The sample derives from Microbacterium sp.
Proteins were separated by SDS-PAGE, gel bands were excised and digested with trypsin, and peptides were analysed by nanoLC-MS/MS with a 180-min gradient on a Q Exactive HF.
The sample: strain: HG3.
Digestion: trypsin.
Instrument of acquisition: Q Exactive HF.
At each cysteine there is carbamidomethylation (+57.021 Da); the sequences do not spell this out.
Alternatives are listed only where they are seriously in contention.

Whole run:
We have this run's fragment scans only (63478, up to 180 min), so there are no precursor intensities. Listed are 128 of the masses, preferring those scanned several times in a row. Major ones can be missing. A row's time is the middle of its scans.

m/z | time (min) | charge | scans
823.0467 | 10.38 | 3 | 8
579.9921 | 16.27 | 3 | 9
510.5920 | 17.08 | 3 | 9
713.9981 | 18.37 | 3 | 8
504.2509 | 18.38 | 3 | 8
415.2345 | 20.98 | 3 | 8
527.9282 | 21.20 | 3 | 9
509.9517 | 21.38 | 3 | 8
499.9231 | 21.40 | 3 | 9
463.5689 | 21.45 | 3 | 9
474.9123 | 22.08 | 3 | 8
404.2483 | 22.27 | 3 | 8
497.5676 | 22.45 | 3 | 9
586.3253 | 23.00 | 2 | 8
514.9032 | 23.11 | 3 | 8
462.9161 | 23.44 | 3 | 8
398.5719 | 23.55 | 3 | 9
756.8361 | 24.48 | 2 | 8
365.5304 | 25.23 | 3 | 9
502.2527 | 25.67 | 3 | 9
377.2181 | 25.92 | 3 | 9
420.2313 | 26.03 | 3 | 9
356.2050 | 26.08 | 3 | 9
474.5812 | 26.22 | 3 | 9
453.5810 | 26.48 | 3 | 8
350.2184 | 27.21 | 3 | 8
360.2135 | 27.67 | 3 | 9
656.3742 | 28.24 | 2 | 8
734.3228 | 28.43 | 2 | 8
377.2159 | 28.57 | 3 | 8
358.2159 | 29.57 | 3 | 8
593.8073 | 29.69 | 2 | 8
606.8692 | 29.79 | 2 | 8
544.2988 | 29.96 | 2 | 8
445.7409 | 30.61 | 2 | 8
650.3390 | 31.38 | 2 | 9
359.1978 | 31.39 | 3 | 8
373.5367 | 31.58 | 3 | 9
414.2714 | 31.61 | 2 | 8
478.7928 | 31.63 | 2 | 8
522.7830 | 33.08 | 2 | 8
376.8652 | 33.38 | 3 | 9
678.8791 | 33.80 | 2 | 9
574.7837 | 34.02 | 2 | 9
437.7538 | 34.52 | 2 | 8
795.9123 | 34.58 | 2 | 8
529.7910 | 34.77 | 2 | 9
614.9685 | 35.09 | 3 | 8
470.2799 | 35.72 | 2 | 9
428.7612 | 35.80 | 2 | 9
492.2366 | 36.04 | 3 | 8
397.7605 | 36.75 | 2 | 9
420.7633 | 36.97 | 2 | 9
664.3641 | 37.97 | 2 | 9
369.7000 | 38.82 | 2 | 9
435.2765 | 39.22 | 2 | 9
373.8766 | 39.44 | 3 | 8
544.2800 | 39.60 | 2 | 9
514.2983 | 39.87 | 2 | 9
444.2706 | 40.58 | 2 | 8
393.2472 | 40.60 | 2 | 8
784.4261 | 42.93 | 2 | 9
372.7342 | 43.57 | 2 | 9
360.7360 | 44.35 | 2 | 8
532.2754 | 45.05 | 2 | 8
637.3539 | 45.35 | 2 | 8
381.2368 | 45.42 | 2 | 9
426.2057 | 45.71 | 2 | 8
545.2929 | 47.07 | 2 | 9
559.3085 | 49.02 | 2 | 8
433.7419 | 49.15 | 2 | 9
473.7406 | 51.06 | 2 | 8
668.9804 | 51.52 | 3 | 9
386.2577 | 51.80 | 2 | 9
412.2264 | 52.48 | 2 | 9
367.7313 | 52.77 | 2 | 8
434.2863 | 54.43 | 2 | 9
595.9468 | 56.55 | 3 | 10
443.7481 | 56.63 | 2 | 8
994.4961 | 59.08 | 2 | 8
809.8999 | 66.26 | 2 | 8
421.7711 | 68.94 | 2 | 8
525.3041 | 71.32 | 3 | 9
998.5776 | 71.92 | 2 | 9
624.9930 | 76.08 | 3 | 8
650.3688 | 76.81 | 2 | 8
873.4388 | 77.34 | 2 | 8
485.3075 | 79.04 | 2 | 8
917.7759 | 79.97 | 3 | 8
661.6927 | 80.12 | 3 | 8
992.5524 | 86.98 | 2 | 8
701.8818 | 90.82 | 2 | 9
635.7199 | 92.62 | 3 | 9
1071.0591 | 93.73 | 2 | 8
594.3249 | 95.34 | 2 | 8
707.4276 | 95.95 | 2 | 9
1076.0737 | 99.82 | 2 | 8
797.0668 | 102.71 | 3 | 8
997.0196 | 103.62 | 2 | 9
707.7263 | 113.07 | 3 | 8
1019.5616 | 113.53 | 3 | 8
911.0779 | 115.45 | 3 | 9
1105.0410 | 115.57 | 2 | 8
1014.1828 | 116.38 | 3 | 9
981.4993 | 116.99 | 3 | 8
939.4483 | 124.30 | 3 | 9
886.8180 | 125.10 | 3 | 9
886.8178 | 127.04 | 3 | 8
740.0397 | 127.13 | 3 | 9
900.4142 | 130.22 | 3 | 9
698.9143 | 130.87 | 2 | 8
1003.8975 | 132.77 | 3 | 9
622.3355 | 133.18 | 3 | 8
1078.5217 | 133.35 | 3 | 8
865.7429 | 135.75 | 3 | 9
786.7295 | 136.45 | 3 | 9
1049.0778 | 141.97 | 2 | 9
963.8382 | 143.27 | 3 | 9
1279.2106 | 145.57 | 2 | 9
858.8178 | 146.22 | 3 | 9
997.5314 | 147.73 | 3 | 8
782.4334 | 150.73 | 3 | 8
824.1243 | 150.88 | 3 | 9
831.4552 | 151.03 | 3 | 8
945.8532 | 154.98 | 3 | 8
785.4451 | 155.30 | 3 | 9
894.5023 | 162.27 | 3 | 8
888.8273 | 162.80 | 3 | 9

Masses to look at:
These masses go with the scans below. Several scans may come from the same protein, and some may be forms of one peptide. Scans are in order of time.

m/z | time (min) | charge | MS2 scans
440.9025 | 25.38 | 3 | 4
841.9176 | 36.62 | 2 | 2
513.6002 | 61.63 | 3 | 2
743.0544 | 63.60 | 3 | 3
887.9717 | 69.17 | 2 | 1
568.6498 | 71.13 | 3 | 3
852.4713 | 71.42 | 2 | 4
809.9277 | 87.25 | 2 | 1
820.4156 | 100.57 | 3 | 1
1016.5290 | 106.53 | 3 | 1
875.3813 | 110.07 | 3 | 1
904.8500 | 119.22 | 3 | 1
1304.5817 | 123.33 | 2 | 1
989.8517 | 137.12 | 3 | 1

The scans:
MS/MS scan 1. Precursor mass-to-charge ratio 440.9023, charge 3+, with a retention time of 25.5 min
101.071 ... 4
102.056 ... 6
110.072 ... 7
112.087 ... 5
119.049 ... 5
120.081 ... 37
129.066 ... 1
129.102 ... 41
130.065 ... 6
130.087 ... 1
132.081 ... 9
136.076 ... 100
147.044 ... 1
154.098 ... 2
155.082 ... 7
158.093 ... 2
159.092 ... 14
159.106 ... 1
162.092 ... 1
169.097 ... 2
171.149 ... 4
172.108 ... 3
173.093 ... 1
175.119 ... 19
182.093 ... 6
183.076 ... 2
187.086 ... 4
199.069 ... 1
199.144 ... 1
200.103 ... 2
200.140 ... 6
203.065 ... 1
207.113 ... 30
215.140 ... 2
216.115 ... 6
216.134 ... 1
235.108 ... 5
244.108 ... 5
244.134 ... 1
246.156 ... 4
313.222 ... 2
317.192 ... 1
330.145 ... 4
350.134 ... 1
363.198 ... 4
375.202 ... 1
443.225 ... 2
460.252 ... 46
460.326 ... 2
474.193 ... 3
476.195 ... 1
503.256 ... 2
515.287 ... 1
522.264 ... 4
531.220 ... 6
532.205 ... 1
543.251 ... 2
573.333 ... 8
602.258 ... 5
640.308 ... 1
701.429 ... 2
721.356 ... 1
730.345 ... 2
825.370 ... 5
Annotated peaks:
y1 175.119
y3 363.198
y4 460.252
y5 573.333
y6 701.429
b2 200.103
y1-NH3 158.093
y4-NH3 443.225
b2-H2O 182.093
b2-NH3 183.076
b3-NH3 330.145
b5-H2O 531.220
b5-NH3 532.205
b6-H2O 602.258
b7-H2O 730.345
a1 101.071
a2 172.108
internal AKI 313.222
internal FSD 350.134
imm R-NH3 112.087
imm F 120.081
Likeliest peptide: QAFSDAKIPSTR (confidence 0.99)

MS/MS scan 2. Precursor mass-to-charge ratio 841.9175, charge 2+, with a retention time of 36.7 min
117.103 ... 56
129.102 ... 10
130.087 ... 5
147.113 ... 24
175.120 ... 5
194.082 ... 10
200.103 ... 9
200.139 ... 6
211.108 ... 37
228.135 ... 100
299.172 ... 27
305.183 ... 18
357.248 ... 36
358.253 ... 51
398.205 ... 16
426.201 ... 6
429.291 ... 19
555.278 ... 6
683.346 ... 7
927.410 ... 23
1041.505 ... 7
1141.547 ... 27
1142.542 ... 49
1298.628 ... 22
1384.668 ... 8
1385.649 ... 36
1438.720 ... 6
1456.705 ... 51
Annotated peaks:
y1 147.113
y3 305.183
y5 555.278
y6 683.346
y8 927.410
y10 1141.547
y13 1384.668
b2 228.135
b3 299.172
y1-H2O 129.102
y1-NH3 130.087
b2-NH3 211.108
b5-NH3 426.201
a2 200.139
internal QA 200.103
Likeliest peptide: VQASGVTIDEQSYSAK (confidence 0.99)
From: Response regulator transcription factor (PWF71_12890, A0AAJ5V768, Microbacterium maritypicum)

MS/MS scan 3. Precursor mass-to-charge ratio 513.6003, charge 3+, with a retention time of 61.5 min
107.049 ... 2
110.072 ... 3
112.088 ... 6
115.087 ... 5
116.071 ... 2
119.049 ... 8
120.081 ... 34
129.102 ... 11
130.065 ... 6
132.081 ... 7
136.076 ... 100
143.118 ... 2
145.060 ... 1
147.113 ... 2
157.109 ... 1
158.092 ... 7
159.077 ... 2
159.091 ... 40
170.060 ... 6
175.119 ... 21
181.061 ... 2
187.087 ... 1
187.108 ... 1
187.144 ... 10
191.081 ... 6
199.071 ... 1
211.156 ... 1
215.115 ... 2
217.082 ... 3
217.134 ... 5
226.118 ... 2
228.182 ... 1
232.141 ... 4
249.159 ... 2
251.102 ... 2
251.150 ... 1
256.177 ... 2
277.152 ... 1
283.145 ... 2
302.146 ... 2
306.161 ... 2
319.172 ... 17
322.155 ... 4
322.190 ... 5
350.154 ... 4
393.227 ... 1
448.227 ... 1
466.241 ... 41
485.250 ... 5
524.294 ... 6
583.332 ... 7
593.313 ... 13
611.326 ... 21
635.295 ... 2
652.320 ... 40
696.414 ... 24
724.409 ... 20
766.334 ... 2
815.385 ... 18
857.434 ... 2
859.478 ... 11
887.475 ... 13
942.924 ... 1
Annotated peaks:
y1 175.119
y2 232.141
y3 319.172
y4 466.241
y5 652.320
y6 815.385
b2 256.177
b6 524.294
b7 611.326
b8 724.409
b9 887.475
y1-H2O 157.109
y1-NH3 158.092
y2-NH3 215.115
y3-NH3 302.146
y4-H2O 448.227
y5-NH3 635.295
b2-NH3++ 120.081
b4-NH3 393.227
b7-H2O 593.313
a2 228.182
a7 583.332
a8 696.414
a9 859.478
internal GS 145.060
internal LY-CO 249.159
internal LY 277.152
imm R-NH3 112.088
imm Y 136.076
imm W 159.091
Likeliest peptide: RVPGGGSLYWFSGR (confidence 0.99)

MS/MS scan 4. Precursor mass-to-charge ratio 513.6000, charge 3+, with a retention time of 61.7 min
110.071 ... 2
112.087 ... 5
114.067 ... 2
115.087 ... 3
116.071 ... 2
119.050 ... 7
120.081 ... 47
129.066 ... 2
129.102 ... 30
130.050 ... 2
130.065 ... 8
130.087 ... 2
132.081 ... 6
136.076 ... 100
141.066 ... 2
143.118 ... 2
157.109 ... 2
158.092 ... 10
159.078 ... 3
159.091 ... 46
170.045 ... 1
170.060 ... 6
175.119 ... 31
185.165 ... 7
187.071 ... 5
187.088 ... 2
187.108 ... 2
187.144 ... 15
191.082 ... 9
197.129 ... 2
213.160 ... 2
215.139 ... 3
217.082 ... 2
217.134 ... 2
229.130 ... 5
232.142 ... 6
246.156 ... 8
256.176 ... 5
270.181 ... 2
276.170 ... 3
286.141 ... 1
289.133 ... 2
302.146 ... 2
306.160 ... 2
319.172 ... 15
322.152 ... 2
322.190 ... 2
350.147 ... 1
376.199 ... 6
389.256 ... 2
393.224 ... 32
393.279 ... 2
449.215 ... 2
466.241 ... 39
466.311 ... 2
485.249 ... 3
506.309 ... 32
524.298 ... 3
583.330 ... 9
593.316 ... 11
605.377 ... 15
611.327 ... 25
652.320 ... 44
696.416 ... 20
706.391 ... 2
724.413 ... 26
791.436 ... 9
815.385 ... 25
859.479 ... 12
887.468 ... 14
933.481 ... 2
The same precursor as scan 3 and at about the same time. The peaks in common include scan 3's b8, b9, y1, y2, y3, y4, y5 and y6.
Annotated peaks:
y1 175.119
y2 232.142
y3 319.172
y4 466.241
y5 652.320
y6 815.385
b2 256.176
b6 524.298
b7 611.327
b8 724.413
b9 887.468
y1-H2O 157.109
y1-NH3 158.092
y3-NH3 302.146
y4-NH3 449.215
b2-NH3++ 120.081
b4-NH3 393.224
b7-H2O 593.316
a7 583.330
a8 696.416
a9 859.479
internal VP 197.129
internal YW 350.147
imm R-NH3 112.087
imm Y 136.076
imm W 159.091
Likeliest peptide: RVPGGGSLYWFSGR (confidence 0.99)

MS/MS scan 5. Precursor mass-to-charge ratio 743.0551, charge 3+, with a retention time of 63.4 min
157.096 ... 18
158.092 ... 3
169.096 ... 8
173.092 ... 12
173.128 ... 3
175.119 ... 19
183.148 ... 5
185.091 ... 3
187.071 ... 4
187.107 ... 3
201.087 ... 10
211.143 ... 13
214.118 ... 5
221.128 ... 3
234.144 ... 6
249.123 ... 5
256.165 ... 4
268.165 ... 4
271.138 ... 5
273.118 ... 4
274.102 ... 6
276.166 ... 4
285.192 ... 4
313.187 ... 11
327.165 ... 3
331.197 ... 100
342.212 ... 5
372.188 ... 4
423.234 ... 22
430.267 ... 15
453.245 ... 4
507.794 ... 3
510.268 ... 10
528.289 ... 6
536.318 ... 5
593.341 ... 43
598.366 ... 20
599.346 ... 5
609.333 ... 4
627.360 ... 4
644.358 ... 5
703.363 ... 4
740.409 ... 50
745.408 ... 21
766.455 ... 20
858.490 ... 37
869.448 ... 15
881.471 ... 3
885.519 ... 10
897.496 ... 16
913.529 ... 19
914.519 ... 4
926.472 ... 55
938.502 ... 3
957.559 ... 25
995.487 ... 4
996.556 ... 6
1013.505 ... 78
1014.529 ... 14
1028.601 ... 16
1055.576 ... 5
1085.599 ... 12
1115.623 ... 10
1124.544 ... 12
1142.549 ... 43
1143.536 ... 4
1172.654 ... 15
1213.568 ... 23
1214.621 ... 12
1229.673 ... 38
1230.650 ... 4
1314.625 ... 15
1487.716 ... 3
Annotated peaks:
y1 175.119
y2 276.166
y3 423.234
y4 536.318
y5 593.341
y6 740.409
y7 869.448
y8 926.472
y9 1013.505
y10 1142.549
y12 1314.625
b5 598.366
b7 766.455
b8 913.529
b9++ 507.794
b10 1085.599
y1-NH3 158.092
y9-H2O 995.487
y10-H2O 1124.544
b2-NH3 211.143
b9-H2O 996.556
internal PA 169.096
internal TA 173.092
internal GE 187.071
internal AE 201.087
internal FT-CO 221.128
internal FT 249.123
internal ESG 274.102
Likeliest peptide: KVVRDPAFTAESGEFGIFTR (confidence 0.99)
Further peaks fit a co-eluting peptide: VGVGGSAVLTDVVPSK/2 at m/z 742.92, with b2 157.096, y2 234.144, b3 256.165, b4 313.187, y3 331.197, y4 430.267, y6 644.358, y7 745.408, y8 858.490, y9 957.559, y10 1028.601, b12 1055.576, y11 1115.623, y12 1172.654, y13 1229.673

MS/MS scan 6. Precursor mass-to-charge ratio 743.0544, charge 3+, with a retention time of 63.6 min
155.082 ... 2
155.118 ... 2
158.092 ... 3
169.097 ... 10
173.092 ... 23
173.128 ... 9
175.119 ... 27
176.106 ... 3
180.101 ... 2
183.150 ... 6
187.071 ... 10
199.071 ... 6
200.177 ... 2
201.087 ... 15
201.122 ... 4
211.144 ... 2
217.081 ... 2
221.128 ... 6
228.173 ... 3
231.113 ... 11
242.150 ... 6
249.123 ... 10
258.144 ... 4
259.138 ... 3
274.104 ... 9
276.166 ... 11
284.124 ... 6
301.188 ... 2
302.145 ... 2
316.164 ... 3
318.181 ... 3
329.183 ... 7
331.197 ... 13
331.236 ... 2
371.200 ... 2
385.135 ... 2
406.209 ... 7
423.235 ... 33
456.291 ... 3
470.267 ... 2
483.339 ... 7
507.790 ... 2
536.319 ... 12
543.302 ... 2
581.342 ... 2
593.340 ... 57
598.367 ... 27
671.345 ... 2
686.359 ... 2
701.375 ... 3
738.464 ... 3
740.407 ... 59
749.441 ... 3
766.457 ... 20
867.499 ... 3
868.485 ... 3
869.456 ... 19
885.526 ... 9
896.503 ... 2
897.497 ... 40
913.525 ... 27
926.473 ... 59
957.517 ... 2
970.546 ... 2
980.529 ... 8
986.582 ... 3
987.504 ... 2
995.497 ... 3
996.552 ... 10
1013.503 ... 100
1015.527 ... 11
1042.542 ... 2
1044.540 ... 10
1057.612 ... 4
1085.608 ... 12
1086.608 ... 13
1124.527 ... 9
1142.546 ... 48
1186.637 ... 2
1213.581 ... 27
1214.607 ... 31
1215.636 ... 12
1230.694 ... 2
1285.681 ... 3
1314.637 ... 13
Same precursor as scan 5 and at about the same time. Recurring here: scan 5's y4, y5, y6, y7, y8, y9, y10 and y12.
Annotated peaks:
y1 175.119
y2 276.166
y3 423.235
y4 536.319
y5 593.340
y6 740.407
y7 869.456
y8 926.473
y9 1013.503
y10 1142.546
y11 1213.581
y12 1314.637
b2 228.173
b4 483.339
b5 598.367
b7 766.457
b8 913.525
b9++ 507.790
b10 1085.608
y1-NH3 158.092
y2-NH3 259.138
y3-NH3 406.209
y9-H2O 995.497
y10-H2O 1124.527
b2-NH3 211.144
b3-H2O++ 155.118
b5-NH3 581.342
b8-NH3 896.503
b13-NH3++ 671.345
a2 200.177
a7 738.464
a8 885.526
a10 1057.612
internal TA-H2O 155.082
internal PA 169.097
internal TA 173.092
internal GE 187.071
internal ES-H2O 199.071
internal AE 201.087
internal ES 217.081
internal FT-CO 221.128
internal FT-H2O 231.113
internal FT 249.123
internal ESG 274.104
internal DPA 284.124
internal PAF 316.164
internal FGI 318.181
b10 isotope 1086.608
Likeliest peptide: KVVRDPAFTAESGEFGIFTR (confidence 0.99)

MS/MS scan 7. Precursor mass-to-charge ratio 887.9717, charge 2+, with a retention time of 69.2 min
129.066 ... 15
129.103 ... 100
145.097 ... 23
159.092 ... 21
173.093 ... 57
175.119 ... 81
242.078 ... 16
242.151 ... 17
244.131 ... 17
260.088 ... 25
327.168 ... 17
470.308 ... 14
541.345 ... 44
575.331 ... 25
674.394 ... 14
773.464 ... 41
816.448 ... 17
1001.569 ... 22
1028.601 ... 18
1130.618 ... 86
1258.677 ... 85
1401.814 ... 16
Annotated peaks:
y1 175.119
y4 575.331
y5 674.394
y6 773.464
y8 1001.569
y9 1130.618
y10 1258.677
b2 173.093
a2 145.097
internal DK 244.131
imm W 159.092
Likeliest peptide: TATDKQEDIVVTLWR (confidence 0.80); or TATDKEQDIVVTLWR (confidence 0.10); or TATDKQEDLVVTLWR (confidence 0.10)
From: Glycine betaine ABC transporter substrate-binding protein (F6W70_16165, A0AAD3WZC9, Microbacterium maritypicum)

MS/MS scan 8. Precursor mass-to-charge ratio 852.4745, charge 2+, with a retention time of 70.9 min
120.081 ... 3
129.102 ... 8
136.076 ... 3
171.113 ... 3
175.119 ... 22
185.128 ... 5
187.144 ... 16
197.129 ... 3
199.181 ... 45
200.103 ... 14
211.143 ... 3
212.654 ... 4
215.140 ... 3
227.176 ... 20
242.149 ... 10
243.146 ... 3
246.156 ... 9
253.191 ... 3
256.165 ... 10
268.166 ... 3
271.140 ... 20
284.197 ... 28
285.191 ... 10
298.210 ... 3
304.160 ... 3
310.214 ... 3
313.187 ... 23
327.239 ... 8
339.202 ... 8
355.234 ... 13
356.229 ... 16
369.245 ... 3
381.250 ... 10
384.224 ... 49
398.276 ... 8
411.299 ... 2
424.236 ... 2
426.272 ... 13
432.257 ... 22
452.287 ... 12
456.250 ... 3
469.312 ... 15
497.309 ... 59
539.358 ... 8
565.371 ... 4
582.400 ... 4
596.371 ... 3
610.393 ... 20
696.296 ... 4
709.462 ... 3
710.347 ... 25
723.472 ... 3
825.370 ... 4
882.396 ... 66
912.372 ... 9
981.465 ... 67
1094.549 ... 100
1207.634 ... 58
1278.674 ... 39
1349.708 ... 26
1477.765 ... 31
Annotated peaks:
y1 175.119
y2 304.160
y3 432.257
y5 710.347
y6 825.370
y7 882.396
y8 981.465
y9 1094.549
y10 1207.634
y11 1278.674
y12 1349.708
y14 1477.765
b2 227.176
b3 284.197
b4 355.234
b5 426.272
b6 497.309
b7 610.393
b8 723.472
a2 199.181
a4 327.239
a5 398.276
a6 469.312
a7 582.400
internal IG 171.113
internal AI 185.128
internal GAA 200.103
internal IGA 242.149
internal AAI 256.165
internal GAAA 271.140
internal IGAA 313.187
imm Y 136.076
Likeliest peptide: LIGAAAIIVGDYDKER (confidence 0.99)

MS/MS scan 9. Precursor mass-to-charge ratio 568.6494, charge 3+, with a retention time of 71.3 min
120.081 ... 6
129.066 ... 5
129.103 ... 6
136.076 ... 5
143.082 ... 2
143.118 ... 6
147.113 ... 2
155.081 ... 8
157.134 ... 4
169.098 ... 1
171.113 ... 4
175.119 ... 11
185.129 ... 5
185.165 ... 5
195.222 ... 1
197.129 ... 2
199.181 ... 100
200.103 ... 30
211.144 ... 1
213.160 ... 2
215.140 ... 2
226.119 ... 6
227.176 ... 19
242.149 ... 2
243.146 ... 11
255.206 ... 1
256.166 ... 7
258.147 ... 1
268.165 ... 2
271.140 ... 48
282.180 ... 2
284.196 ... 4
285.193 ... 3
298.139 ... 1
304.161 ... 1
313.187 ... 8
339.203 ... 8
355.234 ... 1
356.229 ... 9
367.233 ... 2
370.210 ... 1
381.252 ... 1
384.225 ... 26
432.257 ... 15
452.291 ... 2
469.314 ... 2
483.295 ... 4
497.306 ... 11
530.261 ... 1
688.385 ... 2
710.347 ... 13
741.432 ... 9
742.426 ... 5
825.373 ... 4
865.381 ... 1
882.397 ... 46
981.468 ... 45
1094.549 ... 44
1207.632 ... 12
Same neutral mass as scan 8, in a different charge state and at about the same time. The peaks in common include scan 8's y2, y3, y5, y6, y7, y8, y9 and y10.
Annotated peaks:
y1 175.119
y2 304.161
y3 432.257
y5 710.347
y6 825.373
y7 882.397
y8 981.468
y9 1094.549
y10 1207.632
b2 227.176
b3 284.196
b4 355.234
b6 497.306
y4-NH3 530.261
a2 199.181
a6 469.314
internal GA 129.066
internal AA 143.082
internal IG-CO 143.118
internal AI-CO 157.134
internal IG 171.113
internal AI 185.129
internal IV-CO 185.165
internal GAA 200.103
internal IV 213.160
internal IGA 242.149
internal AAI 256.166
internal KE 258.147
internal GAAA 271.140
internal IGAA 313.187
imm Y 136.076
Likeliest peptide: LIGAAAIIVGDYDKER (confidence 0.99)

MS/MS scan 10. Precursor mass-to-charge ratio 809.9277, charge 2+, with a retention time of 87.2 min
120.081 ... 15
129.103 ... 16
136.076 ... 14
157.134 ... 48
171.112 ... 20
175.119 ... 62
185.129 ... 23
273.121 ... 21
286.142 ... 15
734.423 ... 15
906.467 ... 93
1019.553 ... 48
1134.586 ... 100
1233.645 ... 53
Annotated peaks:
y1 175.119
y6 734.423
y8 906.467
y9 1019.553
y10 1134.586
y11 1233.645
b2 171.112
internal IA-CO 157.134
internal IA 185.129
internal GSGA 273.121
internal AVD 286.142
imm F 120.081
Likeliest peptide: IGSGAVDIGDEVIAFR (confidence 0.90)
From: NADP-dependent oxidoreductase (NMQ05_07915, A0ACD4BAT3, Microbacterium maritypicum)

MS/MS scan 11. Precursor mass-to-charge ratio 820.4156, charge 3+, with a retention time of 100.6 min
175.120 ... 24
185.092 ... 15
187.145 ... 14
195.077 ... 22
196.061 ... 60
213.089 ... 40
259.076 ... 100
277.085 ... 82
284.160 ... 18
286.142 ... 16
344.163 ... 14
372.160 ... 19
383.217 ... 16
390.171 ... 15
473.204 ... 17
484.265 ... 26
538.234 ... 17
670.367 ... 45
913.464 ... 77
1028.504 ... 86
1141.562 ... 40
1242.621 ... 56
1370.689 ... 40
Annotated peaks:
y1 175.120
y3 383.217
y4 484.265
y6 670.367
y8 913.464
y9 1028.504
y11 1242.621
y12 1370.689
b2 277.085
b3 390.171
b2-CH4SO 213.089
b2-H2O 259.076
b3-H2O 372.160
b4-H2O 473.204
internal LDG 286.142
Likeliest peptide: EM[+15.9949]ITTVLDGLQTIDGWSVTHAR (confidence 0.99)

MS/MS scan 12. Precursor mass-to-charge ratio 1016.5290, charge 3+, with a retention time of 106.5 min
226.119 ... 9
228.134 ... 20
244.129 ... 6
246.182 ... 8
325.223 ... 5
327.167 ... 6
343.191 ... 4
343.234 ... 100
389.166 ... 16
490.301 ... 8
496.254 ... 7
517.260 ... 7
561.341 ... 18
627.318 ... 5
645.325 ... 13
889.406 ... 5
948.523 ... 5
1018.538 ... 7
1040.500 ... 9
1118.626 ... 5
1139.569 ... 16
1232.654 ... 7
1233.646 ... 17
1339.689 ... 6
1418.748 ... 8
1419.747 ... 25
Annotated peaks:
y2 246.182
y3 343.234
y4 490.301
y5 561.341
b4 389.166
b5 517.260
b6 645.325
b8 889.406
y3-H2O 325.223
b6-H2O 627.318
internal DK 244.129
internal WR 343.191
Likeliest peptide: TATDKQEDIVVTLWRPFWANDAFPVK (confidence 0.85); or TATDKEQDIVVTLWRPFWANDAFPVK (confidence 0.05)
More than one sequence is compatible with the scan.
From: Glycine betaine ABC transporter substrate-binding protein (F6W70_16165, A0AAD3WZC9, Microbacterium maritypicum)

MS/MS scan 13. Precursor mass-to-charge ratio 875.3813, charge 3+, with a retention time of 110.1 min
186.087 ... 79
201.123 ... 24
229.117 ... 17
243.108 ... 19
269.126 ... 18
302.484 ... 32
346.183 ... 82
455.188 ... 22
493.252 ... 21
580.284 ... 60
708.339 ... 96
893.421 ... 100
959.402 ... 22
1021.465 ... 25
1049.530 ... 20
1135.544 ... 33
Annotated peaks:
y4 346.183
y5 493.252
y6 580.284
y8 708.339
y10 893.421
y11 1021.465
b2 186.087
b3-H2O 269.126
b5-H2O 455.188
b9-H2O 959.402
internal DI-CO 201.123
internal DI 229.117
internal NQ 243.108
Likeliest peptide: GQTADFEDIFAM[+15.9949]FNQGQGASFGGGR (confidence 0.90)

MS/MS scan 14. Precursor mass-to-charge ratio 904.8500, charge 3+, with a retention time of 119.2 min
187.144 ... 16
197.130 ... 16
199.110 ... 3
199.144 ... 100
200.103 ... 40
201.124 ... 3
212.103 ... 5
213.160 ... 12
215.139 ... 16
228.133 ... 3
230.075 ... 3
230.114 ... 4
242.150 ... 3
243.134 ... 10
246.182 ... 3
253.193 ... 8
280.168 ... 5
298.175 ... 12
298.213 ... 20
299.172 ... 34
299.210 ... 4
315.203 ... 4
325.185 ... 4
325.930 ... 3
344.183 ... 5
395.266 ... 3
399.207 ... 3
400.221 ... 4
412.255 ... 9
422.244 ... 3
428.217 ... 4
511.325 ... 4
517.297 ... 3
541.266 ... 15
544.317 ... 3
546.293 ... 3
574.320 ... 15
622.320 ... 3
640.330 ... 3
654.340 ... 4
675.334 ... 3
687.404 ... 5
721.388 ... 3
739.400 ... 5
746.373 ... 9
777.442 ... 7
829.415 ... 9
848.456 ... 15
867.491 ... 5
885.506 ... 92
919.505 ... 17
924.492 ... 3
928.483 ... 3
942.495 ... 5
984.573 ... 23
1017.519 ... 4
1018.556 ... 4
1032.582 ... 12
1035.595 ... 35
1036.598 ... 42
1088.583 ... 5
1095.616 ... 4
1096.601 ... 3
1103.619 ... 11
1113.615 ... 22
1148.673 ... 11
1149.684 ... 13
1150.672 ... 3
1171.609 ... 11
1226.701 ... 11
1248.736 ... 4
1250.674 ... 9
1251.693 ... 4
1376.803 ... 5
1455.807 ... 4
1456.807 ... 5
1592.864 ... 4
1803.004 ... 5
Annotated peaks:
y3 399.207
y9 1035.595
y10 1148.673
y12 1376.803
y14 1592.864
y16 1803.004
b2 200.103
b3 299.172
b4 412.255
b5 511.325
y9-NH3 1018.556
y9 isotope 1036.598
y10 isotope 1149.684
Likeliest peptide: AQVLVLTNAPLSEQ[+0.9840]VLPALELLSHR (confidence 0.75)
From: Response regulator transcription factor (PWF71_12890, A0AAJ5V768, Microbacterium maritypicum), if the peptide is right
Further peaks fit a co-eluting peptide: VVVPVTFTEATLGATIEVPTLGGDVVK/3 at m/z 904.84, with b2 199.144, y2 246.182, b3 298.213, b4 395.266, y5 517.297, y6 574.320, y7 687.404, y9 885.506, y10 984.573, y11 1113.615, y12 1226.701, y15 1455.807

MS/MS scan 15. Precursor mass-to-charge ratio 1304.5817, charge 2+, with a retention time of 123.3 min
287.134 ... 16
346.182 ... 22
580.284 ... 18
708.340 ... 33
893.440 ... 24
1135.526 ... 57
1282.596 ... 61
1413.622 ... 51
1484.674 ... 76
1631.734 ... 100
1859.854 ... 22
Relative to scan 13, the neutral mass is about 15.97 Da lighter. Shared peaks include that scan's y4, y6 and y8.
Annotated peaks:
y4 346.182
y6 580.284
y8 708.340
y12 1135.526
y13 1282.596
y14 1413.622
y15 1484.674
y16 1631.734
y18 1859.854
b3 287.134
Likeliest peptide: GQTADFEDIFAMFNQGQGASFGGGR (confidence 0.90)

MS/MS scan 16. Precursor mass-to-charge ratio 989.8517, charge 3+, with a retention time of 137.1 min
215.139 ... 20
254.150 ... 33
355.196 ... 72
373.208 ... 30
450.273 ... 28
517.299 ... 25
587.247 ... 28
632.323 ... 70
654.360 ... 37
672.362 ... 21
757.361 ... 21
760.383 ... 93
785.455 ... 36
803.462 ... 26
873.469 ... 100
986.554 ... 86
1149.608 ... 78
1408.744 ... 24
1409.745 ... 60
Annotated peaks:
y4 517.299
y5 632.323
y6 760.383
y7 873.469
y8 986.554
y9 1149.608
y12 1408.744
b4 373.208
b8 803.462
b3-H2O 254.150
b4-H2O 355.196
b7-H2O 672.362
b8-H2O 785.455
internal TI 215.139
internal PSWTD 587.247
Likeliest peptide: GTITLGFLPSWTDGLSTAYLLQDQLEK (confidence 0.90)
From: Glycine betaine ABC transporter substrate-binding protein (F6W70_16165, A0AAD3WZC9, Microbacterium maritypicum)

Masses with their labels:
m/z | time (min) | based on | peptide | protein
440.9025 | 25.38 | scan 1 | QAFSDAKIPSTR | -
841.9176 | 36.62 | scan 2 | VQASGVTIDEQSYSAK | Response regulator transcription factor (A0AAJ5V768)
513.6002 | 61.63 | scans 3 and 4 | RVPGGGSLYWFSGR | -
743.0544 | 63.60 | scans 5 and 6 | KVVRDPAFTAESGEFGIFTR | -
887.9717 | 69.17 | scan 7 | TATDKQEDIVVTLWR (I or L uncertain) | Glycine betaine ABC transporter substrate-binding protein (A0AAD3WZC9)
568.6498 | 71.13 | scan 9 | LIGAAAIIVGDYDKER | -
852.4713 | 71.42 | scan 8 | LIGAAAIIVGDYDKER | -
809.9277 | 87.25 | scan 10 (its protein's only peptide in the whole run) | IGSGAVDIGDEVIAFR | NADP-dependent oxidoreductase (A0ACD4BAT3) (rests on one peptide)
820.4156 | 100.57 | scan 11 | EM[+15.9949]ITTVLDGLQTIDGWSVTHAR | -
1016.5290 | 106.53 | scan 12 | TATDKQEDIVVTLWRPFWANDAFPVK | Glycine betaine ABC transporter substrate-binding protein (A0AAD3WZC9)
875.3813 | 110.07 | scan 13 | GQTADFEDIFAM[+15.9949]FNQGQGASFGGGR | -
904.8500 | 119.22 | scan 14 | AQVLVLTNAPLSEQ[+0.9840]VLPALELLSHR (uncertain) | Response regulator transcription factor (A0AAJ5V768), if the peptide is right
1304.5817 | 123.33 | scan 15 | GQTADFEDIFAMFNQGQGASFGGGR | -
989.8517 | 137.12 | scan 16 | GTITLGFLPSWTDGLSTAYLLQDQLEK | Glycine betaine ABC transporter substrate-binding protein (A0AAD3WZC9)

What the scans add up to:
- Scans 7, 12 and 16: 3 peptides of Glycine betaine ABC transporter substrate-binding protein (F6W70_16165, A0AAD3WZC9, Microbacterium maritypicum). These scans cover residues 40-66 and 195-220 of its 301 residues.